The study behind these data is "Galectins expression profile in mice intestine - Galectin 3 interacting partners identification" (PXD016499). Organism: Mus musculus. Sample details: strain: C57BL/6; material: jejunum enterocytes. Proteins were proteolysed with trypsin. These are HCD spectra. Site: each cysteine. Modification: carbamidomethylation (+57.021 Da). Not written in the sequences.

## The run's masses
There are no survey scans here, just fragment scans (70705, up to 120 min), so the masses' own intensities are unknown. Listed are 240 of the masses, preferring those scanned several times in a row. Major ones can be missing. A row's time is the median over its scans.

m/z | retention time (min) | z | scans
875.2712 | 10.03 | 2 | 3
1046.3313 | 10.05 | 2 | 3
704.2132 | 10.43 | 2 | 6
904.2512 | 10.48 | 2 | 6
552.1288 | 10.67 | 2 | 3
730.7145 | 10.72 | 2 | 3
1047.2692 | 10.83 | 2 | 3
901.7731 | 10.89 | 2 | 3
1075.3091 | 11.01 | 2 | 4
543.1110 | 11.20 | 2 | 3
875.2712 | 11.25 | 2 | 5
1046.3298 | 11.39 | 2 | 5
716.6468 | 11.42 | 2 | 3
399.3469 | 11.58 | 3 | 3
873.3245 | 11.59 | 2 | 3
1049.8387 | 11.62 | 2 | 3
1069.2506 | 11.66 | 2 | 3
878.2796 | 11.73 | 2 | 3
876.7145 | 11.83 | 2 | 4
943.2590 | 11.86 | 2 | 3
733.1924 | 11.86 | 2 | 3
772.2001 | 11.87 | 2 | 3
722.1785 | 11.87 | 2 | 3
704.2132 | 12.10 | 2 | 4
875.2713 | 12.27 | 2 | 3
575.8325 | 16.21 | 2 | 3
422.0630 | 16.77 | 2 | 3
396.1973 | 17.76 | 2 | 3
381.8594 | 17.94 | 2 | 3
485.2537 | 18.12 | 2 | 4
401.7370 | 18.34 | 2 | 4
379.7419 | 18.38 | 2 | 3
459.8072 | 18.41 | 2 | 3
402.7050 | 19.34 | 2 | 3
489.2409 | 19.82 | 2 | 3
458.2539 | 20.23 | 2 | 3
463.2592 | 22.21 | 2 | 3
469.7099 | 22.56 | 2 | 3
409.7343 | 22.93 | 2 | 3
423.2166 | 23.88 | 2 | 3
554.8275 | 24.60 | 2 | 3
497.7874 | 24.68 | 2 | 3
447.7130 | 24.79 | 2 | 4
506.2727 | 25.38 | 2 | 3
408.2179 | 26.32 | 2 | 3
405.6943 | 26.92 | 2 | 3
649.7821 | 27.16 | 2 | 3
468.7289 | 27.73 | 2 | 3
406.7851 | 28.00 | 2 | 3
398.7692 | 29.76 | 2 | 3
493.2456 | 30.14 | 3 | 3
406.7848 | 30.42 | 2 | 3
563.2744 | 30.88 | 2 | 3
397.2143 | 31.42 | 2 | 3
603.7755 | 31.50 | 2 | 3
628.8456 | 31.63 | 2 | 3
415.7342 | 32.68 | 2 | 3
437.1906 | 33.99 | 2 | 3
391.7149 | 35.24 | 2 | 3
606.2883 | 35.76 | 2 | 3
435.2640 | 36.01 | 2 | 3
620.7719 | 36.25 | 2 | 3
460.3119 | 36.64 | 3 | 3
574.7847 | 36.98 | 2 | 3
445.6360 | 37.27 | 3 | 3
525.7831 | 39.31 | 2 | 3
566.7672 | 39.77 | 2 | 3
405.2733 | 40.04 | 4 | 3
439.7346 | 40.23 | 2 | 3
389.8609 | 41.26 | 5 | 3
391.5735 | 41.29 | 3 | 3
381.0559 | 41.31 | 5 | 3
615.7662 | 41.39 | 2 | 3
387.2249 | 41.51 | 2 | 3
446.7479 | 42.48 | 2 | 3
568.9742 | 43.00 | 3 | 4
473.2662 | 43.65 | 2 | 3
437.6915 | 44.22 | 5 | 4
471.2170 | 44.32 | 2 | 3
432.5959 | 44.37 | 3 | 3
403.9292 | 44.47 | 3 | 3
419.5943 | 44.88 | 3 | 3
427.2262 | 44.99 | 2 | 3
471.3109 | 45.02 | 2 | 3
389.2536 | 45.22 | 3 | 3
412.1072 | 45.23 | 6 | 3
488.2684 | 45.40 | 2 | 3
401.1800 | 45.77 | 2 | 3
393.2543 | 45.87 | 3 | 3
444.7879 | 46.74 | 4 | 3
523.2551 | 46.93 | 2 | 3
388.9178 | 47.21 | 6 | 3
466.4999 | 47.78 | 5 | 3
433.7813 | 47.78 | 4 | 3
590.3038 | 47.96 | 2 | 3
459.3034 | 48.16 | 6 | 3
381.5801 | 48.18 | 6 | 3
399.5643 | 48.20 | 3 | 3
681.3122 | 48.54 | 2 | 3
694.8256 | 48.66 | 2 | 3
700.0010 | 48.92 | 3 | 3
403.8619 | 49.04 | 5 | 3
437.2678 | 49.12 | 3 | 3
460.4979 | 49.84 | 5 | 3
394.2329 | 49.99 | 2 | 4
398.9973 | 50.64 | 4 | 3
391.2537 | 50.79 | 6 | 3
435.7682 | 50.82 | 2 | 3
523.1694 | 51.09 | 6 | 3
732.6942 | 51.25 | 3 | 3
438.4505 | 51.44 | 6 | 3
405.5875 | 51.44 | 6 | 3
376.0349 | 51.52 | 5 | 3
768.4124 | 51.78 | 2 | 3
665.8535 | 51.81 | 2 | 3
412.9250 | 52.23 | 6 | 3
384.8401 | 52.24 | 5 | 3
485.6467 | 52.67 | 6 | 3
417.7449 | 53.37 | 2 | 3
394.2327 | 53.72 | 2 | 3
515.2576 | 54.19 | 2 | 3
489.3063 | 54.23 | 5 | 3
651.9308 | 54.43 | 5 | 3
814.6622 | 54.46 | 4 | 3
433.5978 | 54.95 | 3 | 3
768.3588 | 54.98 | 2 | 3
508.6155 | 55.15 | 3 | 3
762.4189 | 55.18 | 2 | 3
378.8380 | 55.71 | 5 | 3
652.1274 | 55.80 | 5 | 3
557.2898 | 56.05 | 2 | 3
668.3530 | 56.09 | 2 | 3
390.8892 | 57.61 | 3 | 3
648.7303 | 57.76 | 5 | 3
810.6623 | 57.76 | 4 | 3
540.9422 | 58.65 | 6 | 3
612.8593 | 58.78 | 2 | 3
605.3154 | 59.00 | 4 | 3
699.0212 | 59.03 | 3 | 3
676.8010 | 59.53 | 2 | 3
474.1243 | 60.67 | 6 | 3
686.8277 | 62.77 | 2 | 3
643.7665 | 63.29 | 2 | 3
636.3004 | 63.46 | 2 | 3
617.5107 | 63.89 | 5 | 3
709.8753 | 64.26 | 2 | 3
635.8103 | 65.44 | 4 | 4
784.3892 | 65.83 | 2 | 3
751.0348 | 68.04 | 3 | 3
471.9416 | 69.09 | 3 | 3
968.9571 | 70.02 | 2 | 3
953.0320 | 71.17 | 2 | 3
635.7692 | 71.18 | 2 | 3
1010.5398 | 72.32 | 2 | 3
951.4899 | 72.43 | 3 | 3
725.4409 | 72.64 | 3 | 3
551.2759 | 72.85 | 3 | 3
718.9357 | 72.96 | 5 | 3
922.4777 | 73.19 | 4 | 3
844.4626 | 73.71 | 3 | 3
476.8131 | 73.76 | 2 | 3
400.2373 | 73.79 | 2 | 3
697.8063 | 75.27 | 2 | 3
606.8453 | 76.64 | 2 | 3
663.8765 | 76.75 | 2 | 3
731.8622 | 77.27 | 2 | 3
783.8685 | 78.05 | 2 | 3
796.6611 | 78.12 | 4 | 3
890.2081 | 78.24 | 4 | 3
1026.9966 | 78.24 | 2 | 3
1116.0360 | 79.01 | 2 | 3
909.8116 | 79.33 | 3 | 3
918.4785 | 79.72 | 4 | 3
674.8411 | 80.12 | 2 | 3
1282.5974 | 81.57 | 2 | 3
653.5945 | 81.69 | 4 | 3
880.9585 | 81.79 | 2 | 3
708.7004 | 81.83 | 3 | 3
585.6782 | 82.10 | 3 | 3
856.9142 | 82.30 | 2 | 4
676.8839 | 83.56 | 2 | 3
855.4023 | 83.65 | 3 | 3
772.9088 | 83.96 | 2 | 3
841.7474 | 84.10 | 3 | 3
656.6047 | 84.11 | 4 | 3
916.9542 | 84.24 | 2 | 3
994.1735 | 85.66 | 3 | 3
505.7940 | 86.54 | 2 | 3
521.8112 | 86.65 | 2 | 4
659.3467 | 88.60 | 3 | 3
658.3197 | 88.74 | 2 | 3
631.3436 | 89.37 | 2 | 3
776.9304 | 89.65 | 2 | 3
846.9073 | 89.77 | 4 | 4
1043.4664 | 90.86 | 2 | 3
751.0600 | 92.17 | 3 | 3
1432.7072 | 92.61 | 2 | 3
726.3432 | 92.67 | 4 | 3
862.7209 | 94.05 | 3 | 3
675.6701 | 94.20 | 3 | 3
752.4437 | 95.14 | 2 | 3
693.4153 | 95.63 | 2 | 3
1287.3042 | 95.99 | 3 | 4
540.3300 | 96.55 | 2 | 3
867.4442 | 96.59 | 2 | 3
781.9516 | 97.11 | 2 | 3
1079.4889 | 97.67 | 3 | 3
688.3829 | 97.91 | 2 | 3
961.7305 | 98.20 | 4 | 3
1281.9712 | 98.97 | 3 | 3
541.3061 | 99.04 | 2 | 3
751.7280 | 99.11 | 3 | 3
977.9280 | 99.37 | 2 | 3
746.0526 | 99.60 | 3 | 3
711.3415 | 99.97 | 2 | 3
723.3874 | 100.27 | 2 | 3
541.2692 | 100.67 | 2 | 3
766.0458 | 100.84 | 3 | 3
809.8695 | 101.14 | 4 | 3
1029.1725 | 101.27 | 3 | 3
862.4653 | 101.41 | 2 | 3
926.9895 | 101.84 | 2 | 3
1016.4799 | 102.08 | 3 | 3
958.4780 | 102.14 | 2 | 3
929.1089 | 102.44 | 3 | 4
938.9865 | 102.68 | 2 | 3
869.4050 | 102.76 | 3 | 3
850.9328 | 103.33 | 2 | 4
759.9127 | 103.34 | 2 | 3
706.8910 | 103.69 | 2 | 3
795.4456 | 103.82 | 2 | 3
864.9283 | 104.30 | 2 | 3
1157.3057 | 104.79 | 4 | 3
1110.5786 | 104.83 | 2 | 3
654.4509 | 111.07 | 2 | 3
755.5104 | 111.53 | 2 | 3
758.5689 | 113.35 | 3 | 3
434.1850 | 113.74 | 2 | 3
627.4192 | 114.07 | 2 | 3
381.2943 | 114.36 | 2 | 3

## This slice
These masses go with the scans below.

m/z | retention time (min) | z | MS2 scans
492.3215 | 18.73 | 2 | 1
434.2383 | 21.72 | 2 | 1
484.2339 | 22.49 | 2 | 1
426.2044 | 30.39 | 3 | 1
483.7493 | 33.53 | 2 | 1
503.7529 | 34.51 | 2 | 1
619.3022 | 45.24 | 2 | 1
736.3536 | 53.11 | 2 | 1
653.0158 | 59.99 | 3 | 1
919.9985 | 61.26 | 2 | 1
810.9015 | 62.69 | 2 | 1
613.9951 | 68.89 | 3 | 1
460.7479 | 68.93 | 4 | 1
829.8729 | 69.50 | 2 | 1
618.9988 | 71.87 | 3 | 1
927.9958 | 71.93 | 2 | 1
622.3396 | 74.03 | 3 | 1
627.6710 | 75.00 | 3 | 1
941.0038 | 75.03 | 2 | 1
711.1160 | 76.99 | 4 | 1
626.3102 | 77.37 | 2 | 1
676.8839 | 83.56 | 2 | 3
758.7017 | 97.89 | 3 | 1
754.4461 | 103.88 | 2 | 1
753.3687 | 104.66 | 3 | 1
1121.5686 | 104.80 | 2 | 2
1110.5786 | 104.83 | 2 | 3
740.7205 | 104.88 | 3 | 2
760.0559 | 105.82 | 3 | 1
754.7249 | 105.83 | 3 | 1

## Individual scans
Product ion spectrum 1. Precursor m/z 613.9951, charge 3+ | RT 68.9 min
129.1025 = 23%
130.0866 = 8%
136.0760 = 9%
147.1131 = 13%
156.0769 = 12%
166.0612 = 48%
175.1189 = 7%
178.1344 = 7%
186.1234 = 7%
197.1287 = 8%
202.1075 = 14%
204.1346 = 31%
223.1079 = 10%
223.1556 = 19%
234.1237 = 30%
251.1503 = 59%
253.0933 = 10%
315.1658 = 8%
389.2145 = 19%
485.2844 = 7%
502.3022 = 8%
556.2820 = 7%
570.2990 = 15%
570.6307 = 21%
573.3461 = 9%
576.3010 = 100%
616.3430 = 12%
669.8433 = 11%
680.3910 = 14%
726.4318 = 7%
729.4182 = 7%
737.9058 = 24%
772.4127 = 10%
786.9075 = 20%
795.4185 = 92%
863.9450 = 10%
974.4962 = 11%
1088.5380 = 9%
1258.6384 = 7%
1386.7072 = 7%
Interpreted peaks:
- y1, 147.1131
- y2, 204.1346
- y4, 389.2145
- y5, 502.3022
- y6, 616.3430
- y10++, 573.3461
- y12++, 680.3910
- y13++, 737.9058
- y14++, 795.4185
- y15++, 863.9450
- y15+++, 576.3010
- b2, 251.1503
- b9++, 556.2820
- b11++, 669.8433
- y1-H2O, 129.1025
- y1-NH3, 130.0866
- y2-H2O, 186.1234
- y3-NH3, 315.1658
- y14-NH3++, 786.9075
- a2, 223.1556
- int. HN[Deamidated], 253.0933
Leading candidate: IHN[Deamidated]DVDRFLINLGQGK
Probability correct: 99%
Other possibilities: none in contention

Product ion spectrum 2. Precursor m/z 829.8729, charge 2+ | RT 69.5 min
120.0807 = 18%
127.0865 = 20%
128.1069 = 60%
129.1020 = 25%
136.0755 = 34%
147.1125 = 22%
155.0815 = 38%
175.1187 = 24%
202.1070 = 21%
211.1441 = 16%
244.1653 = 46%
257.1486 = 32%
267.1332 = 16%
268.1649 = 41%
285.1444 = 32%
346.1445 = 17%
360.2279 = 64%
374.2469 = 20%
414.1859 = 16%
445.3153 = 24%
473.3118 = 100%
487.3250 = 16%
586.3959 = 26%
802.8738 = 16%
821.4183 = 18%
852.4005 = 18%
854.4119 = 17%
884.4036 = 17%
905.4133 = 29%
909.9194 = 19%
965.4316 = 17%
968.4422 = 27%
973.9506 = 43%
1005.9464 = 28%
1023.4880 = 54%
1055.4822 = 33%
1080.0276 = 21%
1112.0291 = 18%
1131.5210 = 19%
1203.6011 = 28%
Interpreted peaks:
- y1, 147.1125
- y7, 854.4119
- y8, 968.4422
- y9, 1131.5210
- b2, 285.1444
- b3, 414.1859
- y1-H2O, 129.1020
- b2-H2O, 267.1332
- a1, 128.1069
- a2, 257.1486
- Imm-Y, 136.0755
Leading candidate: [Acetyl]-LEENYNMNDALYK
Probability correct: 80%
Other possibilities: anything else, 20%

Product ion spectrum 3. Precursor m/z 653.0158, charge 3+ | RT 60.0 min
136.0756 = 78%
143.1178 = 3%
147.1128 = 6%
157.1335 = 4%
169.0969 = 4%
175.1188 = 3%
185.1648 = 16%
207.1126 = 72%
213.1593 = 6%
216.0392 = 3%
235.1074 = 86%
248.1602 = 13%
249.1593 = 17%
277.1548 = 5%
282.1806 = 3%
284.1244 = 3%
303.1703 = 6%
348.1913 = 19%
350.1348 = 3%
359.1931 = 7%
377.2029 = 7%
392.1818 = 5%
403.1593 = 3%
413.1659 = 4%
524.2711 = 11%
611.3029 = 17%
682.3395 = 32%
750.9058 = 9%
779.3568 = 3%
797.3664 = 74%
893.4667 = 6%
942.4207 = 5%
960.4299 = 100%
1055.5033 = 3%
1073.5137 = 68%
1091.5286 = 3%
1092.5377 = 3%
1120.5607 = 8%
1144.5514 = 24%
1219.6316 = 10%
Interpreted peaks:
- y1, 147.1128
- y10, 1120.5607
- y11, 1219.6316
- y14++, 750.9058
- b2, 213.1593
- a2, 185.1648
Leading candidate: VLEDPAIVSDENFGPVKK
Probability correct: 90%
Other possibilities: none in contention

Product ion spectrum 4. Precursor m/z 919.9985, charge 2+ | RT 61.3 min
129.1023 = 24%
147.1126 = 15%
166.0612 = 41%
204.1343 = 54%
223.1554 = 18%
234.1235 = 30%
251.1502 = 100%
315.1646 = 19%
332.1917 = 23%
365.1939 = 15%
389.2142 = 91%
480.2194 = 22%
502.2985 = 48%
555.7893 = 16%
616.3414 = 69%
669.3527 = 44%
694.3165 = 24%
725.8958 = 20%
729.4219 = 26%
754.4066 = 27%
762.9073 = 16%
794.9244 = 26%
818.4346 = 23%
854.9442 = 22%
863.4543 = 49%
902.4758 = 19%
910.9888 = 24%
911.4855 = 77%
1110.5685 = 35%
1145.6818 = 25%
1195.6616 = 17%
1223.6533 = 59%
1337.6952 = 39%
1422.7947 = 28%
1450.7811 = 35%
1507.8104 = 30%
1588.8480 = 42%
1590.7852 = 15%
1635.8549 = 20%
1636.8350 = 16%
Relative to scan 1, this peptide measures about 0.98 Da lighter. Shared peaks include scan 1's b2, y1, y2, y4, y5 and y6. Shifted by that mass, divided by the ion's charge: that scan's b9++ to 555.7893, b11++ to 669.3527, y14++ to 794.9244, y15++ to 863.4543.
Interpreted peaks:
- y1, 147.1126
- y2, 204.1343
- y3, 332.1917
- y4, 389.2142
- y5, 502.2985
- y6, 616.3414
- y7, 729.4219
- y10, 1145.6818
- y14, 1588.8480
- y14++, 794.9244
- y15++, 863.4543
- b2, 251.1502
- b3, 365.1939
- b4, 480.2194
- b6, 694.3165
- b9, 1110.5685
- b9++, 555.7893
- b10, 1223.6533
- b11, 1337.6952
- b11++, 669.3527
- b12, 1450.7811
- b12++, 725.8958
- b13, 1507.8104
- b13++, 754.4066
- b14, 1635.8549
- b14++, 818.4346
- y1-H2O, 129.1023
- y3-NH3, 315.1646
- y15-NH3++, 854.9442
- a2, 223.1554
- a10, 1195.6616
- a12, 1422.7947
- precursor-H2O++, 910.9888
- precursor-NH3++, 911.4855
Leading candidate: IHNDVDRFLINLGQGK
Probability correct: 99%
Other possibilities: none in contention

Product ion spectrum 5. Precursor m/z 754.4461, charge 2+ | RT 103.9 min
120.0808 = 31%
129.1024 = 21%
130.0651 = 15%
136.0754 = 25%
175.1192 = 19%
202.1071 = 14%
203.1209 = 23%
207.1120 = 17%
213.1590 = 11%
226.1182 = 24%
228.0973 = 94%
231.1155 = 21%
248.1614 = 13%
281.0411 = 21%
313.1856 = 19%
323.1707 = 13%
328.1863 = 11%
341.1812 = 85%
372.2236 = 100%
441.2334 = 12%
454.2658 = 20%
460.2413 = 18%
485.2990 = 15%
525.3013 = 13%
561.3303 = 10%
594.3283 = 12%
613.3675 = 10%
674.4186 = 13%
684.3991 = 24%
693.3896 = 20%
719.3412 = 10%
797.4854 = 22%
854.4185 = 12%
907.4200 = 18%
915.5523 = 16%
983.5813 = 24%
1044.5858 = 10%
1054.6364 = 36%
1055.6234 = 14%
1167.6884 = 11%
Interpreted peaks:
- y3, 372.2236
- y4, 485.2990
- y5, 613.3675
- y6, 684.3991
- y7, 797.4854
- y9, 983.5813
- y10, 1054.6364
- y11, 1167.6884
- b2, 228.0973
- b3, 341.1812
- b4, 454.2658
- b5, 525.3013
- y1-H2O, 129.1024
- b3-H2O, 323.1707
- b6-H2O, 594.3283
- b7-H2O, 693.3896
- a3, 313.1856
- int. VL, 213.1590
- int. PQ, 226.1182
Leading candidate: [Acetyl]-ANLIASVLAQIPQK
Probability correct: 90%
Other possibilities: none in contention

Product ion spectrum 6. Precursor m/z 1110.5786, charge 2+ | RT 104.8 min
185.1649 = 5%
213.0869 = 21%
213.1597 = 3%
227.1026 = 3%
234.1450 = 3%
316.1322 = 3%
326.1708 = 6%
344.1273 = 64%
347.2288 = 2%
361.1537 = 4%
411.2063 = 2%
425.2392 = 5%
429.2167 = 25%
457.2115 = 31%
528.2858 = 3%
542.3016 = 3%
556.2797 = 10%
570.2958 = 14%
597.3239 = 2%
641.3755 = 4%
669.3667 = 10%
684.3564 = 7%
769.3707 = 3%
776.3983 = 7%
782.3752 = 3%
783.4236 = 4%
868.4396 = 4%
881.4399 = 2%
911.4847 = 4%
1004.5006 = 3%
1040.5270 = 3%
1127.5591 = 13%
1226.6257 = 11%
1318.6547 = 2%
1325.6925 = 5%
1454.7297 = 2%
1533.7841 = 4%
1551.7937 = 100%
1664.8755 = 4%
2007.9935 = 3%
Interpreted peaks:
- y2, 234.1450
- y3, 347.2288
- y5, 597.3239
- y6, 684.3564
- y7, 783.4236
- y8, 911.4847
- y9, 1040.5270
- y10, 1127.5591
- y11, 1226.6257
- y12, 1325.6925
- y13, 1454.7297
- y14, 1551.7937
- y14++, 776.3983
- y15, 1664.8755
- y18, 2007.9935
- y18++, 1004.5006
- b2, 213.1597
- b4, 425.2392
- b5, 556.2797
- b6, 669.3667
- y14-H2O, 1533.7841
- a2, 185.1649
- a5, 528.2858
- int. PD, 213.0869
- int. PE, 227.1026
- int. PEV, 326.1708
- int. PDM, 344.1273
- int. PDMI, 457.2115
Leading candidate: LVPDMIPEVVSEQVSSYLSK
Probability correct: 99%
Other possibilities: none in contention

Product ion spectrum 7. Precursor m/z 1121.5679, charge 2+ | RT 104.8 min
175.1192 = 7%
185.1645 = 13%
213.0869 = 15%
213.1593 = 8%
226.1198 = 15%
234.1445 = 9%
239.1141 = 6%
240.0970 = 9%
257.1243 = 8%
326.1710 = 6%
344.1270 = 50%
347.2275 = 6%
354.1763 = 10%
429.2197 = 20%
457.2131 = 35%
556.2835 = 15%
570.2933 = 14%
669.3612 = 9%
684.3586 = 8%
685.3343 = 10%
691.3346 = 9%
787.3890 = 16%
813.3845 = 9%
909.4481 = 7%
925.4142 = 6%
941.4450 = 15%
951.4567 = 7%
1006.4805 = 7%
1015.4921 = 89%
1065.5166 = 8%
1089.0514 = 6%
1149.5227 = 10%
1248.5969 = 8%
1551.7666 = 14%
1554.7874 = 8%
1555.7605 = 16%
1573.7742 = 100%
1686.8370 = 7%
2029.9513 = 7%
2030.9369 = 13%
Interpreted peaks:
- y2, 234.1445
- y3, 347.2275
- y6, 684.3586
- y10, 1149.5227
- y11, 1248.5969
- y14, 1573.7742
- y14++, 787.3890
- y15, 1686.8370
- y16++, 909.4481
- y18, 2029.9513
- y18++, 1015.4921
- b2, 213.1593
- b5, 556.2835
- b6, 669.3612
- y14-H2O, 1555.7605
- y18-H2O++, 1006.4805
- a2, 185.1645
- int. PD, 213.0869
- int. PEV, 326.1710
- int. PDM, 344.1270
- int. PDMI, 457.2131
Leading candidate: LVPDMIPEVVSEQVSSYLSK with a sodium ion in place of a proton (+21.982 Da) (unlocalised)
Probability correct: 40%
Other possibilities: anything else, 60%

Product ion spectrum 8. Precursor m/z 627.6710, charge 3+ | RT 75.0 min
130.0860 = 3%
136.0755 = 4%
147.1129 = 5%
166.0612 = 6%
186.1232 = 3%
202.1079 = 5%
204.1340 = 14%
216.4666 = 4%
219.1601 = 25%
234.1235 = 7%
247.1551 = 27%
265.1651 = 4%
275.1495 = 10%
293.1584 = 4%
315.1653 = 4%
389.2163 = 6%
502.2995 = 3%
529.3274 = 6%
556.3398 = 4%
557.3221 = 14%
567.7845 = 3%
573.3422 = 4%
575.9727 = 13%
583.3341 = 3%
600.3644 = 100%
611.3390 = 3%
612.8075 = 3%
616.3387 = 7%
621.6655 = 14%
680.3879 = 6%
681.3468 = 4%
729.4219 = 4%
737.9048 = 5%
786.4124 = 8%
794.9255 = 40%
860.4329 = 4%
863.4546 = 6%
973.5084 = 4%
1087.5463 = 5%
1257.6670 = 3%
Against scan 4, this peptide measures about 42.01 Da heavier. Shared peaks include scan 4's y1, y2, y4, y5, y6, y7, y14++ and y15++. Moved by the same mass: scan 4's b2 to 293.1584.
Interpreted peaks:
- y1, 147.1129
- y2, 204.1340
- y4, 389.2163
- y5, 502.2995
- y6, 616.3387
- y7, 729.4219
- y10++, 573.3422
- y12++, 680.3879
- y13++, 737.9048
- y14++, 794.9255
- y15++, 863.4546
- y15+++, 575.9727
- b2, 293.1584
- y1-NH3, 130.0860
- y2-H2O, 186.1232
- y3-NH3, 315.1653
- y14-NH3++, 786.4124
- b2-H2O, 275.1495
- b9-H2O++, 567.7845
- b11-H2O++, 681.3468
- a2, 265.1651
- precursor-H2O+++, 621.6655
Leading candidate: [Acetyl]-IHNDVDRFLINLGQGK
Probability correct: 85%
Other possibilities: anything else, 15%

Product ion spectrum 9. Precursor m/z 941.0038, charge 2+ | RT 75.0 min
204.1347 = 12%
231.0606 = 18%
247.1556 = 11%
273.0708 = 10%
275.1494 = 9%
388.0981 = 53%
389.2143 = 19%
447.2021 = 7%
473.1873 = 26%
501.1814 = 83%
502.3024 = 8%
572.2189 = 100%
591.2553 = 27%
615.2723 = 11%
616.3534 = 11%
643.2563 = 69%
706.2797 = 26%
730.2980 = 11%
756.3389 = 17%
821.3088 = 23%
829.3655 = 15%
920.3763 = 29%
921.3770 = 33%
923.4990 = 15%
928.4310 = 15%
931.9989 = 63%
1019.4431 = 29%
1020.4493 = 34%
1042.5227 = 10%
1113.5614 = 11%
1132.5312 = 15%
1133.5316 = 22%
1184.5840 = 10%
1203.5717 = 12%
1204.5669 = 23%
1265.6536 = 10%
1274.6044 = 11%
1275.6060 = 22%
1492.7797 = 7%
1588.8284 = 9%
Interpreted peaks:
- y2, 204.1347
- y4, 389.2143
- y5, 502.3024
- y6, 616.3534
- y14, 1588.8284
- b10, 1265.6536
- b12, 1492.7797
- b2-H2O, 275.1494
- precursor-H2O++, 931.9989
Leading candidate: [Acetyl]-IHNDVDRFLINLGQGK
Probability correct: 40%
Other possibilities: anything else, 60%

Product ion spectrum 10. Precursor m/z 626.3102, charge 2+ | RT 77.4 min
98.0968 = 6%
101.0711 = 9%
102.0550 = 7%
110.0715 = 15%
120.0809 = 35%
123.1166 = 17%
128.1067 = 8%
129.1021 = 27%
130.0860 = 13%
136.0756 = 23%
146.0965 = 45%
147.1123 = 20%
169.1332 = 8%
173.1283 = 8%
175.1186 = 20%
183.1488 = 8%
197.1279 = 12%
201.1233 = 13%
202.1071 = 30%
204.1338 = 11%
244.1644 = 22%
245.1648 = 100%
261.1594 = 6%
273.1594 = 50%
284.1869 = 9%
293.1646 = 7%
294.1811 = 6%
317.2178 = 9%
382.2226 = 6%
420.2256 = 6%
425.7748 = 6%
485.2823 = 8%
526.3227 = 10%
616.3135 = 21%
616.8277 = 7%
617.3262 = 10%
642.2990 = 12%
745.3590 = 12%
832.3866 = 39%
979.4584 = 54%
Interpreted peaks:
- y1, 175.1186
- y6, 616.3135
- y7, 745.3590
- y8, 832.3866
- y9, 979.4584
- b2, 273.1594
- b3, 420.2256
- a1, 98.0968
- a2, 245.1648
- Imm-Q, 101.0711
- Imm-E, 102.0550
- Imm-F, 120.0809
Leading candidate: [Delta:H(2)C(2)]-VFFSEGAQANR
Probability correct: 75%
Other possibilities: anything else, 25%

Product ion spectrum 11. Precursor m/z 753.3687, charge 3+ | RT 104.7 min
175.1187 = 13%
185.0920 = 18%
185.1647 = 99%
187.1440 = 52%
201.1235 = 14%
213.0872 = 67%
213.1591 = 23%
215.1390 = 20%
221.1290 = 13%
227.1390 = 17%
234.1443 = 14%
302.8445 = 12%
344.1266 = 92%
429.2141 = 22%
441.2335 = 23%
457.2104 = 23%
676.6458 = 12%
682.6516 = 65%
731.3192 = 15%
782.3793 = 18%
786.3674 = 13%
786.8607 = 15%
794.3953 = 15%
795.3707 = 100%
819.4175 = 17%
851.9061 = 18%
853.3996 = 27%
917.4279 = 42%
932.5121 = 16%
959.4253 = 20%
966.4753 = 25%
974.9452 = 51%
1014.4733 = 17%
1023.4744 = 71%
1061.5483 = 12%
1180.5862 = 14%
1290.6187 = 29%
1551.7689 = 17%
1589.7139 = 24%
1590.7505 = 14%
Interpreted peaks:
- y2, 234.1443
- y14, 1589.7139
- y14++, 795.3707
- y15++, 851.9061
- y16++, 917.4279
- y17++, 974.9452
- y18++, 1023.4744
- y18+++, 682.6516
- b2, 213.1591
- y14-H2O++, 786.3674
- y14-NH3++, 786.8607
- y18-H2O++, 1014.4733
- a2, 185.1647
- int. PD-CO, 185.0920
- int. LS, 201.1235
- int. PD, 213.0872
- int. PDM, 344.1266
- int. PDMI, 457.2104
Leading candidate: LVPDMIPEVVSEQVSSYLSK with a calcium ion in place of two protons (+37.947 Da); the site is not settled
Probability correct: 30%
Other possibilities: anything else, 70%

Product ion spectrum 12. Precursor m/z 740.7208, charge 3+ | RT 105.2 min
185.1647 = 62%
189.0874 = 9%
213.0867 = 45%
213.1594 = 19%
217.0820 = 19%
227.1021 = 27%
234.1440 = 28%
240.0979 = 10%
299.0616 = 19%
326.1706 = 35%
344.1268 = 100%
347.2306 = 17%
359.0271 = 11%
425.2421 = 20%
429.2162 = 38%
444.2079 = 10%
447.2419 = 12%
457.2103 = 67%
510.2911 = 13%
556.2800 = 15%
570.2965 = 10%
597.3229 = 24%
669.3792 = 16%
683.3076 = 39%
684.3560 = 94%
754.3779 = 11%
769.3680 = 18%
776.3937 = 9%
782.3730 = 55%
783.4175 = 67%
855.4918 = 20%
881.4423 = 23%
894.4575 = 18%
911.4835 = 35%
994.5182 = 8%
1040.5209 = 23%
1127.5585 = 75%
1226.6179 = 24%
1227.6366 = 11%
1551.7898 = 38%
The same neutral mass as scan 6, in a different charge state and at about the same time. The peaks in common include scan 6's y6, y7, y8, y9, y10, y11, y14 and y14++.
Interpreted peaks:
- y2, 234.1440
- y3, 347.2306
- y4, 510.2911
- y5, 597.3229
- y6, 684.3560
- y7, 783.4175
- y8, 911.4835
- y9, 1040.5209
- y10, 1127.5585
- y11, 1226.6179
- y14, 1551.7898
- y14++, 776.3937
- b2, 213.1594
- b4, 425.2421
- b5, 556.2800
- b9, 994.5182
- y8-NH3, 894.4575
- y8-H2O++, 447.2419
- a2, 185.1647
- int. SE-CO, 189.0874
- int. PD, 213.0867
- int. SE, 217.0820
- int. PE, 227.1021
- int. PEV, 326.1706
- int. PDM, 344.1268
- int. VSEQ, 444.2079
- int. PDMI, 457.2103
- int. PDMIPE, 683.3076
Leading candidate: LVPDMIPEVVSEQVSSYLSK
Probability correct: 99%
Other possibilities: none in contention

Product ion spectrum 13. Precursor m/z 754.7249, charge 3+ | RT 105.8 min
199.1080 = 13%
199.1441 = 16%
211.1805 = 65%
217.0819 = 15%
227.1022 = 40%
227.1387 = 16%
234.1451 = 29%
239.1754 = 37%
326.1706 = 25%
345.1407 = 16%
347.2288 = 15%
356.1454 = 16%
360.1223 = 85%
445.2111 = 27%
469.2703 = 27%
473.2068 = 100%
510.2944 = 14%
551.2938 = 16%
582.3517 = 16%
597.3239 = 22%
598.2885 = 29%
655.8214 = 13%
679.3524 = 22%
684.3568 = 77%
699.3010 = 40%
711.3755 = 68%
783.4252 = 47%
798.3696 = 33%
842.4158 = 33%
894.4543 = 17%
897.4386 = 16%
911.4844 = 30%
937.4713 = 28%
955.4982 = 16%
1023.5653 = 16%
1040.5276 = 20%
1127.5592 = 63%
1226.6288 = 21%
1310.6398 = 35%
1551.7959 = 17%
Compared with scan 6, the neutral mass is about 42.01 Da heavier. The peaks in common include that scan's y5, y6, y7, y8, y9, y10, y11 and y14. Moved by the same mass: scan 6's b5 to 598.2885, b6 to 711.3755.
Interpreted peaks:
- y2, 234.1451
- y3, 347.2288
- y4, 510.2944
- y5, 597.3239
- y6, 684.3568
- y7, 783.4252
- y8, 911.4844
- y9, 1040.5276
- y10, 1127.5592
- y11, 1226.6288
- y14, 1551.7959
- b2, 239.1754
- b5, 598.2885
- b6, 711.3755
- b8, 937.4713
- y8-NH3, 894.4543
- a2, 211.1805
- int. PE-CO, 199.1080
- int. VV, 199.1441
- int. SE, 217.0819
- int. PE, 227.1022
- int. PEV, 326.1706
- int. SEQ, 345.1407
- int. PDM[Oxidation], 360.1223
- int. PDM[Oxidation]I, 473.2068
- int. PDM[Oxidation]IPE, 699.3010
Leading candidate: [Delta:H(2)C(2)]-LVPDM[Oxidation]IPEVVSEQVSSYLSK
Probability correct: 80%
Other possibilities: anything else, 20%

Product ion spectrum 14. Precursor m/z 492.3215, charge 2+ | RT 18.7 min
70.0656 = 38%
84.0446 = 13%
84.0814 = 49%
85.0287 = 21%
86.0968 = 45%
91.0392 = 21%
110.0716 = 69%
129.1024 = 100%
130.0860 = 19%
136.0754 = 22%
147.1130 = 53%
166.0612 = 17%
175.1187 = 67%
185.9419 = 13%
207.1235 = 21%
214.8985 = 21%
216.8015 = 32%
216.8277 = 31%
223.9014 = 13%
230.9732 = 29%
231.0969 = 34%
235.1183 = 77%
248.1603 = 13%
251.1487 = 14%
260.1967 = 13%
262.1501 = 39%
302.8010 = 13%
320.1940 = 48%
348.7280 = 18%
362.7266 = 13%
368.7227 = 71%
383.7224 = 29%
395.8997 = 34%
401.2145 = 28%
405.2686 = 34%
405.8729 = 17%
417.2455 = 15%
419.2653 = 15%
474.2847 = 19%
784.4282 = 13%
Interpreted peaks: -
Leading candidate: unassigned

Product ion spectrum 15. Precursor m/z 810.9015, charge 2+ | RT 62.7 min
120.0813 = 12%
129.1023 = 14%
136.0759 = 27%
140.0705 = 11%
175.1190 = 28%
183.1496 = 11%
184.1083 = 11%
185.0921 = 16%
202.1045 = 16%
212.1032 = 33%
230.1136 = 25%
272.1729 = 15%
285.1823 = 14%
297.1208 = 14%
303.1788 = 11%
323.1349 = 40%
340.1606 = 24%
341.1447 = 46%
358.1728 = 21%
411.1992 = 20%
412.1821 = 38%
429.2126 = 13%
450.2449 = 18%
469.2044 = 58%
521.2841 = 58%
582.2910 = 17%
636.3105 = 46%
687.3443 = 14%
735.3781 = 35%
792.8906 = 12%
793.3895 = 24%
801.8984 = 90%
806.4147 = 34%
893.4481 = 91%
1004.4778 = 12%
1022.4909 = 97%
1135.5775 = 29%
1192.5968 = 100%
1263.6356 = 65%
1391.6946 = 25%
Interpreted peaks:
- y1, 175.1190
- y2, 303.1788
- y3, 450.2449
- y4, 521.2841
- y5, 636.3105
- y6, 735.3781
- y7, 806.4147
- y8, 893.4481
- y9, 1022.4909
- y10, 1135.5775
- y11, 1192.5968
- y12, 1263.6356
- y13, 1391.6946
- b2, 230.1136
- b3, 358.1728
- b4, 429.2126
- y9-H2O, 1004.4778
- y13-H2O++, 687.3443
- b2-H2O, 212.1032
- b3-H2O, 340.1606
- b3-NH3, 341.1447
- b4-H2O, 411.1992
- b4-NH3, 412.1821
- b5-NH3, 469.2044
- b6-NH3, 582.2910
- precursor-H2O++, 801.8984
- Imm-F, 120.0813
Leading candidate: QTQAGLESAVDAFQR
Probability correct: 99%
Other possibilities: none in contention

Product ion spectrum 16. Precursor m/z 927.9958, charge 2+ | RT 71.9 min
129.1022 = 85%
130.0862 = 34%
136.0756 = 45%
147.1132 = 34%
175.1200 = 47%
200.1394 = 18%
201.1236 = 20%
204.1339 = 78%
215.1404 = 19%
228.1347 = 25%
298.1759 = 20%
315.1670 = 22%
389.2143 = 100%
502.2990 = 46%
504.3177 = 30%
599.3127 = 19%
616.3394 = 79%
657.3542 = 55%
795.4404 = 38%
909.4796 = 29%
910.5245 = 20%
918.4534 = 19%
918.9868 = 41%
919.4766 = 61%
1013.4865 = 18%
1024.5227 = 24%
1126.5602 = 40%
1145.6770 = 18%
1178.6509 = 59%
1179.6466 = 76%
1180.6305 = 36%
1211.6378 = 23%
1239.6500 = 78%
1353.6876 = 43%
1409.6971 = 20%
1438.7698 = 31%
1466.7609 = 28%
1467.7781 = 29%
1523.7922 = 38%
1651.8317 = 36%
Against scan 4, this peptide measures about 15.99 Da heavier. The peaks in common include scan 4's y1, y2, y4, y5, y6 and y10. Moved by the same mass: that scan's b9 to 1126.5602, b10 to 1239.6500, b11 to 1353.6876, b12 to 1466.7609, b13 to 1523.7922.
Interpreted peaks:
- y1, 147.1132
- y2, 204.1339
- y4, 389.2143
- y5, 502.2990
- y6, 616.3394
- y10, 1145.6770
- b8, 1013.4865
- b9, 1126.5602
- b10, 1239.6500
- b11, 1353.6876
- b12, 1466.7609
- b13, 1523.7922
- b14, 1651.8317
- y1-H2O, 129.1022
- y1-NH3, 130.0862
- y3-NH3, 315.1670
- y6-NH3, 599.3127
- a12, 1438.7698
- precursor-H2O++, 918.9868
- precursor-NH3++, 919.4766
- int. IN-CO, 200.1394
- int. IN, 228.1347
Leading candidate: IH[Oxidation]NDVDRFLINLGQGK
Probability correct: 65%
Other possibilities: anything else, 35%

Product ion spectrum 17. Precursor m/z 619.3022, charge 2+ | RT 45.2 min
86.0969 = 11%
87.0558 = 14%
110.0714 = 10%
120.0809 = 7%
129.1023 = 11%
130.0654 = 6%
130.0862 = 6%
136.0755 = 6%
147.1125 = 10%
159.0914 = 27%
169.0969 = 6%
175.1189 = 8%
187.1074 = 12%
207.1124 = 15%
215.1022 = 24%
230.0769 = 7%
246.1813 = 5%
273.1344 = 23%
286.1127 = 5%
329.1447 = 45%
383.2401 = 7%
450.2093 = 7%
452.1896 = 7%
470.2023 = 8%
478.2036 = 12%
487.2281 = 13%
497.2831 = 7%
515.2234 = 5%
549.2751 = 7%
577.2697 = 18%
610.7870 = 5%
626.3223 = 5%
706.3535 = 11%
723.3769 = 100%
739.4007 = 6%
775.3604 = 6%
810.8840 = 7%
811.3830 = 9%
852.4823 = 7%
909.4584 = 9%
Interpreted peaks:
- y1, 147.1125
- y2, 246.1813
- y3, 383.2401
- y4, 497.2831
- y5, 626.3223
- y6, 723.3769
- y7, 909.4584
- b2, 215.1022
- b3, 329.1447
- b4, 515.2234
- y1-H2O, 129.1023
- y1-NH3, 130.0862
- y6-NH3, 706.3535
- a2, 187.1074
- a4, 487.2281
- precursor-NH3++, 610.7870
- int. DN, 230.0769
- int. PENH, 478.2036
- int. PENHV, 577.2697
- Imm-N, 87.0558
- Imm-H, 110.0714
- Imm-W, 159.0914
Leading candidate: VDNWPENHVK
Probability correct: 99%
Other possibilities: none in contention

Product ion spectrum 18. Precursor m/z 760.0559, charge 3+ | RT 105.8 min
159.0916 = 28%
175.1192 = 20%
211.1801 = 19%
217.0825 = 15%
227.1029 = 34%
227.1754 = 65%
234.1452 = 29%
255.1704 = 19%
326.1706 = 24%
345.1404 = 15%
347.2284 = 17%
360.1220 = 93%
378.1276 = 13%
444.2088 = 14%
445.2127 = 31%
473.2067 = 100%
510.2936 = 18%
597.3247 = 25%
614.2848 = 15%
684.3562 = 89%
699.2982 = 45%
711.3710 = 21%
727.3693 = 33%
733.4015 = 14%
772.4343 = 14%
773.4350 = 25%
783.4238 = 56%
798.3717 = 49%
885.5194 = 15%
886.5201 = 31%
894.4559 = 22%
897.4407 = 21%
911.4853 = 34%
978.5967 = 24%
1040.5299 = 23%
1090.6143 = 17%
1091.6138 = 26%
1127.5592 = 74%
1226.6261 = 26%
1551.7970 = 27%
Against scan 6, this peptide measures about 58.00 Da heavier. Recurring here: scan 6's y5, y6, y7, y8, y9, y10, y11 and y14. Shifted by that mass: scan 6's b5 to 614.2848, b6 to 727.3693.
Interpreted peaks:
- y2, 234.1452
- y3, 347.2284
- y4, 510.2936
- y5, 597.3247
- y6, 684.3562
- y7, 783.4238
- y8, 911.4853
- y9, 1040.5299
- y10, 1127.5592
- y11, 1226.6261
- y14, 1551.7970
- b2, 255.1704
- b5, 614.2848
- b6, 727.3693
- y8-NH3, 894.4559
- a2, 227.1754
- int. SE, 217.0825
- int. PE, 227.1029
- int. PEV, 326.1706
- int. SEQ, 345.1404
- int. PDM[Oxidation], 360.1220
- int. VSEQ, 444.2088
- int. PDM[Oxidation]I, 473.2067
- int. PDM[Oxidation]IPE, 699.2982
Leading candidate: [Acetyl]-LVPDM[Oxidation]IPEVVSEQVSSYLSK
Probability correct: 75%
Other possibilities: anything else, 25%

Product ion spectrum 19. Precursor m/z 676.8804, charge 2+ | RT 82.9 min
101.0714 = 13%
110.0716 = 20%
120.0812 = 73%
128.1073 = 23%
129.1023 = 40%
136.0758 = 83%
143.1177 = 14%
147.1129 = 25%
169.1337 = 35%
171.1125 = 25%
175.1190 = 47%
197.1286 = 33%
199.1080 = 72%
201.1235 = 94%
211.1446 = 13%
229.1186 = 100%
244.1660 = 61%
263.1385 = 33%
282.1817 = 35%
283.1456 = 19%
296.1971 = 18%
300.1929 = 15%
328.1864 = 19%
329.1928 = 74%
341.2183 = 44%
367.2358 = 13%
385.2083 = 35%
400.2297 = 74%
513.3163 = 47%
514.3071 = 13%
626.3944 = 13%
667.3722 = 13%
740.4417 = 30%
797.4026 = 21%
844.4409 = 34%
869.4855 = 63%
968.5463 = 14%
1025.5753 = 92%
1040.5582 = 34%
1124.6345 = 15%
Interpreted peaks:
- y1, 175.1190
- y3, 329.1928
- y4, 400.2297
- y5, 513.3163
- y6, 626.3944
- y7, 740.4417
- y8, 869.4855
- y9, 968.5463
- y10, 1025.5753
- y11, 1124.6345
- b2, 229.1186
- b3, 328.1864
- b4, 385.2083
- a2, 201.1235
- a3, 300.1929
- int. IAP, 282.1817
- int. NLI, 341.2183
Leading candidate: DLVGVENLIAPGR
Probability correct: 99%
Other possibilities: none in contention

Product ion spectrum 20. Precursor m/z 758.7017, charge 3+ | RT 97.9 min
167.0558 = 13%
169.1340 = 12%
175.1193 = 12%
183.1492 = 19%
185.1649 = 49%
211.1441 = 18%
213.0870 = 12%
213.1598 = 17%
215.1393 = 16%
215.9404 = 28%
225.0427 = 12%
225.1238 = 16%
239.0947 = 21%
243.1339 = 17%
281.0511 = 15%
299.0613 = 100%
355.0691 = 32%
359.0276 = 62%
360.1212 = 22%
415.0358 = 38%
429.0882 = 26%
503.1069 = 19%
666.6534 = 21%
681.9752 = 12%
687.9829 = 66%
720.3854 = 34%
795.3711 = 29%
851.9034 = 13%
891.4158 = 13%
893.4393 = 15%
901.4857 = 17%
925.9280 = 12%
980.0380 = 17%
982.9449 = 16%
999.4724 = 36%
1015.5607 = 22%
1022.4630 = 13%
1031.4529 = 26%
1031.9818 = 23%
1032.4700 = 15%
Interpreted peaks: -
Leading candidate: unknown

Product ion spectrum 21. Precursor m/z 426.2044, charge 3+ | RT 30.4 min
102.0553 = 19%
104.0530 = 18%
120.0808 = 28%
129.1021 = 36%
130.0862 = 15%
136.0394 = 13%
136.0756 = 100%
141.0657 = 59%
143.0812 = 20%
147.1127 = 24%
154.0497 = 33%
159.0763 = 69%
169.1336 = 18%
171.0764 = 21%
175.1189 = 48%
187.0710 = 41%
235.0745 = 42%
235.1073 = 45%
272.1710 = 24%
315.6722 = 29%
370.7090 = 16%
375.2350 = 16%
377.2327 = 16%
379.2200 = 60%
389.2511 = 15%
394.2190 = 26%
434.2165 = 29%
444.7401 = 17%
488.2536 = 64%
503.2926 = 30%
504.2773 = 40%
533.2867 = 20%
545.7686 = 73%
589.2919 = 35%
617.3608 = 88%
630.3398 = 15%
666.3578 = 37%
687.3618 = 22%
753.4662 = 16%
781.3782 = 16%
Interpreted peaks:
- y1, 175.1189
- y6++, 379.2200
- y7++, 444.7401
- y8++, 488.2536
- y9++, 545.7686
- b2, 187.0710
- y6-NH3++, 370.7090
- a2, 159.0763
- Imm-E, 102.0553
- Imm-M, 104.0530
Leading candidate: GEDSMPESLRR
Probability correct: 99%
Other possibilities: none in contention

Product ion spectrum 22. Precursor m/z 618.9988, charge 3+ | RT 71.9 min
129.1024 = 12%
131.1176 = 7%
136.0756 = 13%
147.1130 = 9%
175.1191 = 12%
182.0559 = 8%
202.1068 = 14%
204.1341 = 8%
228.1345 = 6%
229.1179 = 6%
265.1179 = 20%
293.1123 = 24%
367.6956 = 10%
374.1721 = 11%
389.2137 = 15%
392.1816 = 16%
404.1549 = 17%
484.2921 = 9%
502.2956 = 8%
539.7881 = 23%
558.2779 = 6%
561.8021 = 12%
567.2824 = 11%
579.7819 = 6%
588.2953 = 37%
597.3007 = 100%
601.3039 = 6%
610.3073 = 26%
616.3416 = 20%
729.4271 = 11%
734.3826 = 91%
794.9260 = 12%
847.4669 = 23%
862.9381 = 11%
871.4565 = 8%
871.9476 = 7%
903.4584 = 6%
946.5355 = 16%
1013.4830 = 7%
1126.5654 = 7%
Relative to scan 4, this peptide measures about 15.99 Da heavier. The peaks in common include scan 4's y1, y2, y4, y5, y6, y7 and y14++. Moved by the same mass, divided by the ion's charge: scan 4's b9 to 1126.5654, y15++ to 871.4565.
Interpreted peaks:
- y1, 147.1130
- y2, 204.1341
- y4, 389.2137
- y5, 502.2956
- y6, 616.3416
- y7, 729.4271
- y14++, 794.9260
- y15++, 871.4565
- b8, 1013.4830
- b9, 1126.5654
- y1-H2O, 129.1024
- y15-NH3++, 862.9381
Leading candidate: IH[Oxidation]NDVDRFLINLGQGK
Probability correct: 90%
Other possibilities: none in contention

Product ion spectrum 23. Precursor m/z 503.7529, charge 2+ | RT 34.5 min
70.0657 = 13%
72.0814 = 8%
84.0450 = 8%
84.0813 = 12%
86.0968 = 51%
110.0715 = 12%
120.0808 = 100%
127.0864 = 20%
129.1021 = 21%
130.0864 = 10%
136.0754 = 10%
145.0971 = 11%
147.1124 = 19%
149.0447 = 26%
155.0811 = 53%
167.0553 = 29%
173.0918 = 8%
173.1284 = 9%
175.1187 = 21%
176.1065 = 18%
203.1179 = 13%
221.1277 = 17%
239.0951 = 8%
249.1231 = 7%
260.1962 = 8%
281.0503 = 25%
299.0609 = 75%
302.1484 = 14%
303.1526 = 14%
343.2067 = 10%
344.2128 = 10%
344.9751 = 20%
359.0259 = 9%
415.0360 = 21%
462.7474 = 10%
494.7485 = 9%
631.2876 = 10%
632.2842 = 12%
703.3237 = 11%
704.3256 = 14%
Interpreted peaks:
- y1, 175.1187
- precursor-H2O++, 494.7485
- Imm-Q-NH3, 84.0450
- Imm-L/I, 86.0968
Leading candidate: QSLDQLM[Oxidation]R
Probability correct: 60%
Other possibilities: anything else, 40%

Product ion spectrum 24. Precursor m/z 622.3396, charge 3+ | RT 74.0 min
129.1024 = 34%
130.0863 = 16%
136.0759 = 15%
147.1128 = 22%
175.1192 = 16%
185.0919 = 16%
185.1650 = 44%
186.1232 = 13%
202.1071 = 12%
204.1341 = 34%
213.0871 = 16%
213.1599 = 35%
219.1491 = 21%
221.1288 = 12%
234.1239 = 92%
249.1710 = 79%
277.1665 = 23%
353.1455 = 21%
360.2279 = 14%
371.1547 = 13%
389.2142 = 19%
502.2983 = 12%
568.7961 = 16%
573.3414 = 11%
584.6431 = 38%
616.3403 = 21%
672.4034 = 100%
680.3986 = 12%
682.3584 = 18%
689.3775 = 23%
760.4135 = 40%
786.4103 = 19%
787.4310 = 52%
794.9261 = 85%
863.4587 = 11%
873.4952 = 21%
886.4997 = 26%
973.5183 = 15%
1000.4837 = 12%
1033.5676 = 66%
Against scan 4, this peptide measures about 26.01 Da heavier. The peaks in common include that scan's y1, y2, y4, y5, y6, y14++ and y15++. Moved by the same mass, divided by the ion's charge: scan 4's b2 to 277.1665, b9++ to 568.7961, b11++ to 682.3584.
Interpreted peaks:
- y1, 147.1128
- y2, 204.1341
- y4, 389.2142
- y5, 502.2983
- y6, 616.3403
- y10++, 573.3414
- y14++, 794.9261
- y15++, 863.4587
- b2, 277.1665
- b9++, 568.7961
- b11++, 682.3584
- y1-H2O, 129.1024
- y1-NH3, 130.0863
- y2-H2O, 186.1232
- y14-NH3++, 786.4103
- a2, 249.1710
Leading candidate: [Delta:H(2)C(2)]-IHNDVDRFLINLGQGK
Probability correct: 80%
Other possibilities: anything else, 20%

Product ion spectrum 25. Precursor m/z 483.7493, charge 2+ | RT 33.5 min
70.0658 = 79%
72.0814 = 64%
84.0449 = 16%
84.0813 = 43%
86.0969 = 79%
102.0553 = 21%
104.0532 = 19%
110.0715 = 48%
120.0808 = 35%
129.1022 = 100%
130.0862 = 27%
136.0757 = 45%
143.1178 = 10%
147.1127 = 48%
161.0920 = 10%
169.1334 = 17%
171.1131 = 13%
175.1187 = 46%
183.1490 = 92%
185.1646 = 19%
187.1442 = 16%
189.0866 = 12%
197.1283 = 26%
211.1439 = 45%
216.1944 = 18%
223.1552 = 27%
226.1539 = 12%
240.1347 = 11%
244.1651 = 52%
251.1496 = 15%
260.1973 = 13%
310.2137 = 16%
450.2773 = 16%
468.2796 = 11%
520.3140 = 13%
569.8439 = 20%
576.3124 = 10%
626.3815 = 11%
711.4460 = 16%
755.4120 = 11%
Interpreted peaks:
- y1, 175.1187
- b2, 189.0866
- a2, 161.0920
- Imm-E-H2O, 84.0449
- Imm-L/I, 86.0969
- Imm-E, 102.0553
- Imm-M, 104.0532
Leading candidate: TSELM[Oxidation]TLR
Probability correct: 90%
Other possibilities: none in contention

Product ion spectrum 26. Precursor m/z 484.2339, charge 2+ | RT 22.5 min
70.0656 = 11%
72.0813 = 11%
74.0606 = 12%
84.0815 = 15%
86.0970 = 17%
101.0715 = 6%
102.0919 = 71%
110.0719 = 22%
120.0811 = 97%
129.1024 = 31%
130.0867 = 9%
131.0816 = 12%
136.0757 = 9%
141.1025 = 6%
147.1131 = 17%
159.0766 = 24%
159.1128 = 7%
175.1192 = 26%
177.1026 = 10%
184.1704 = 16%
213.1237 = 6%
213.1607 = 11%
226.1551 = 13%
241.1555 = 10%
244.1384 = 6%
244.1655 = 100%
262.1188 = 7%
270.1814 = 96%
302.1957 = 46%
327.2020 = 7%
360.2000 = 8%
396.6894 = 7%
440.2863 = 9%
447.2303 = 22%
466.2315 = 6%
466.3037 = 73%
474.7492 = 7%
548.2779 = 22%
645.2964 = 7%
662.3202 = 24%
Interpreted peaks:
- y1, 175.1192
- y3, 360.2000
- y4, 447.2303
- y5, 548.2779
- y6, 662.3202
- b2, 159.0766
- y6-NH3, 645.2964
- y7-NH3++, 396.6894
- a1, 74.0606
- a2, 131.0816
- Imm-Q, 101.0715
- Imm-F, 120.0811
Leading candidate: TGFNTSQGR
Probability correct: 99%
Other possibilities: none in contention

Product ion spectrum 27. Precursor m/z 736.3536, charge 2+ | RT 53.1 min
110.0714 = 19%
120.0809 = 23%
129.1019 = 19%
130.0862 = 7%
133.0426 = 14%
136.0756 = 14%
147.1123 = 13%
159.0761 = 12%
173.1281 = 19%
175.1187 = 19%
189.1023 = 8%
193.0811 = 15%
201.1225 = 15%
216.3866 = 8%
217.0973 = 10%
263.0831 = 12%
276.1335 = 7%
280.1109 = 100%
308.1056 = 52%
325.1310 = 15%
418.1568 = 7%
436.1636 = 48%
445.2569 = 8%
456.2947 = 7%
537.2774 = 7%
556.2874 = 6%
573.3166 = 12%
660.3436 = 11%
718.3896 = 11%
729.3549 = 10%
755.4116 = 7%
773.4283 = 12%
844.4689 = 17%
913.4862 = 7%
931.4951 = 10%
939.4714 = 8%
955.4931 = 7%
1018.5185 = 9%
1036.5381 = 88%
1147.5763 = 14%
Interpreted peaks:
- y2, 193.0811
- y7, 729.3549
- y10, 1036.5381
- b2, 308.1056
- b3, 436.1636
- y10-H2O, 1018.5185
- y11-NH3, 1147.5763
- b3-H2O, 418.1568
- a1, 133.0426
- a2, 280.1109
- int. AS, 159.0761
- int. SL-CO, 173.1281
- int. SL, 201.1225
- int. FQ, 276.1335
- int. PPIH, 445.2569
- int. PPIHQ, 573.3166
- int. PPIHQS, 660.3436
- Imm-H, 110.0714
- Imm-F, 120.0809
Leading candidate: CFQPPIHQSLASS
Probability correct: 90%
Other possibilities: none in contention

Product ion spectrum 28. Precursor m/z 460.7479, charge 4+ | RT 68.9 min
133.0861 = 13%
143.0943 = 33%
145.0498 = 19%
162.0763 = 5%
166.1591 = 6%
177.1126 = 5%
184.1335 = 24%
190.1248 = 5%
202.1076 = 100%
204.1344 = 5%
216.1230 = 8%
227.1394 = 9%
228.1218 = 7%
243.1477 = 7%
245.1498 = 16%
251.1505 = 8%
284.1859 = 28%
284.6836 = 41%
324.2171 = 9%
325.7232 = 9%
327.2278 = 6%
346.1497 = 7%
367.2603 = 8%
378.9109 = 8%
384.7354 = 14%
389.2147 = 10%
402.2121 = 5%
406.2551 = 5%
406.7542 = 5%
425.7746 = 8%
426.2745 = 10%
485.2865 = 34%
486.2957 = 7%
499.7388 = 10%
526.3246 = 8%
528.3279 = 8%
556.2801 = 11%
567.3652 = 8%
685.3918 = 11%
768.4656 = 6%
Interpreted peaks:
- y2, 204.1344
- y4, 389.2147
- b2, 251.1505
- b8++, 499.7388
- b9++, 556.2801
Leading candidate: IHN[Deamidated]DVDRFLINLGQGK
Probability correct: 50%
Other possibilities: anything else, 50%

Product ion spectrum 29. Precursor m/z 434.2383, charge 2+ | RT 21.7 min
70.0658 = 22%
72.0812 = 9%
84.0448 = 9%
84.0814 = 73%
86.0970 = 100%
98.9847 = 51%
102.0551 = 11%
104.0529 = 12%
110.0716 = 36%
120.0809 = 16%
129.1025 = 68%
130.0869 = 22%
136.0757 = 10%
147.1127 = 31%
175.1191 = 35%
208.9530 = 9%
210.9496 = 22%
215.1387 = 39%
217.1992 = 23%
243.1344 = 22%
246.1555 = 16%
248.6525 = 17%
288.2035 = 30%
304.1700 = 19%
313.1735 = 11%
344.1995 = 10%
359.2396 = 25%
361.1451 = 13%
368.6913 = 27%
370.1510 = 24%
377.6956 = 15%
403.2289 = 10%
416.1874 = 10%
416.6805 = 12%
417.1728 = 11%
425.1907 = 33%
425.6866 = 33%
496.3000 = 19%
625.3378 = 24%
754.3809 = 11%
Interpreted peaks:
- y1, 175.1191
- y2, 246.1555
- y3, 359.2396
- y4, 496.3000
- y4++, 248.6525
- y5, 625.3378
- y5++, 313.1735
- y6, 754.3809
- y6++, 377.6956
- b2, 243.1344
- y5-H2O++, 304.1700
- y6-H2O++, 368.6913
- a2, 215.1387
- Imm-E-H2O, 84.0448
- Imm-L/I, 86.0970
- Imm-E, 102.0551
- Imm-H, 110.0716
Leading candidate: IEEHLAR
Probability correct: 99%
Other possibilities: none in contention

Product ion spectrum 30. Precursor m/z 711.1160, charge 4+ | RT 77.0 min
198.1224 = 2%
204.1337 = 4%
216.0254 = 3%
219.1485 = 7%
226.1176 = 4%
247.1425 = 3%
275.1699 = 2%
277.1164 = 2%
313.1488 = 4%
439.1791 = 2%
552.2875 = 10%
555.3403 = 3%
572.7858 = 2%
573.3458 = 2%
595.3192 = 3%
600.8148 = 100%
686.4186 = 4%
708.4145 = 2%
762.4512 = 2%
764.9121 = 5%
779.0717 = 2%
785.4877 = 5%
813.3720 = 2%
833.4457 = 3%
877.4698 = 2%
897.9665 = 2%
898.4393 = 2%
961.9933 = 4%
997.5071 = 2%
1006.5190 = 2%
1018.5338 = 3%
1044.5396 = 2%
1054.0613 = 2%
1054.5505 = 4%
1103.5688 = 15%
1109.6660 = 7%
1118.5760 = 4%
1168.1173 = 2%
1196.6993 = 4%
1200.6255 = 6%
Interpreted peaks:
- y5, 595.3192
- y6, 708.4145
- y13++, 764.9121
- y14++, 833.4457
- y15++, 897.9665
- y16++, 961.9933
- y17++, 1018.5338
- y18++, 1054.0613
- y19++, 1118.5760
- y20++, 1168.1173
- y20+++, 779.0717
- b2, 247.1425
- a2, 219.1485
Leading candidate: VFEMVEALQEHPRDPNQILIGYSR
Probability correct: 90%
Other possibilities: none in contention
Likely also present: GYPPEDIFNLAGK (2+), giving y2 204.1337, y3 275.1699, y7 762.4512, y9 1006.5190, y10 1103.5688, y11 1200.6255

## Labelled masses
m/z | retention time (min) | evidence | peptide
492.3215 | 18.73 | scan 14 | no label
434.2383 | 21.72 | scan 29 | IEEHLAR
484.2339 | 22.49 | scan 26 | TGFNTSQGR
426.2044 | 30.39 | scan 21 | GEDSMPESLRR
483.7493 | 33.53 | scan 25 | TSELM[Oxidation]TLR
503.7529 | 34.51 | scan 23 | QSLDQLM[Oxidation]R (uncertain)
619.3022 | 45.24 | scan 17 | VDNWPENHVK
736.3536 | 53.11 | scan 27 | CFQPPIHQSLASS
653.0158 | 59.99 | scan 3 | VLEDPAIVSDENFGPVKK
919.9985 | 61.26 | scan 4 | IHNDVDRFLINLGQGK
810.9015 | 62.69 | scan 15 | QTQAGLESAVDAFQR
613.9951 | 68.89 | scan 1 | IHN[Deamidated]DVDRFLINLGQGK
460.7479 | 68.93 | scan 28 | IHN[Deamidated]DVDRFLINLGQGK (only a guess)
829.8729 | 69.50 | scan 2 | [Acetyl]-LEENYNMNDALYK (uncertain)
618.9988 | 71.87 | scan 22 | IH[Oxidation]NDVDRFLINLGQGK
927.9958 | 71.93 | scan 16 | IH[Oxidation]NDVDRFLINLGQGK (uncertain)
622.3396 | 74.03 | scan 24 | [Delta:H(2)C(2)]-IHNDVDRFLINLGQGK (uncertain)
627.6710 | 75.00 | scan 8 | [Acetyl]-IHNDVDRFLINLGQGK
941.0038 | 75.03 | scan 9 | [Acetyl]-IHNDVDRFLINLGQGK (only a guess)
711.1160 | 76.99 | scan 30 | VFEMVEALQEHPRDPNQILIGYSR
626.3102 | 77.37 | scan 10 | [Delta:H(2)C(2)]-VFFSEGAQANR (uncertain)
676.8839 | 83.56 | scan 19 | DLVGVENLIAPGR
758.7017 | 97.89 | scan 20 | no label
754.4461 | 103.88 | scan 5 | [Acetyl]-ANLIASVLAQIPQK
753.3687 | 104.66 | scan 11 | LVPDMIPEVVSEQVSSYLSK + a calcium ion in place of two protons (+37.947 Da) (site open) (only a guess)
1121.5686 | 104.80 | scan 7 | LVPDMIPEVVSEQVSSYLSK plus a sodium ion in place of a proton (+21.982 Da), site not determined (only a guess)
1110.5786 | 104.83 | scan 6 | LVPDMIPEVVSEQVSSYLSK
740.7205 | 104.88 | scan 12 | LVPDMIPEVVSEQVSSYLSK
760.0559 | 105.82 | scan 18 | [Acetyl]-LVPDM[Oxidation]IPEVVSEQVSSYLSK (uncertain)
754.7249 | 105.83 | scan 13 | [Delta:H(2)C(2)]-LVPDM[Oxidation]IPEVVSEQVSSYLSK (uncertain)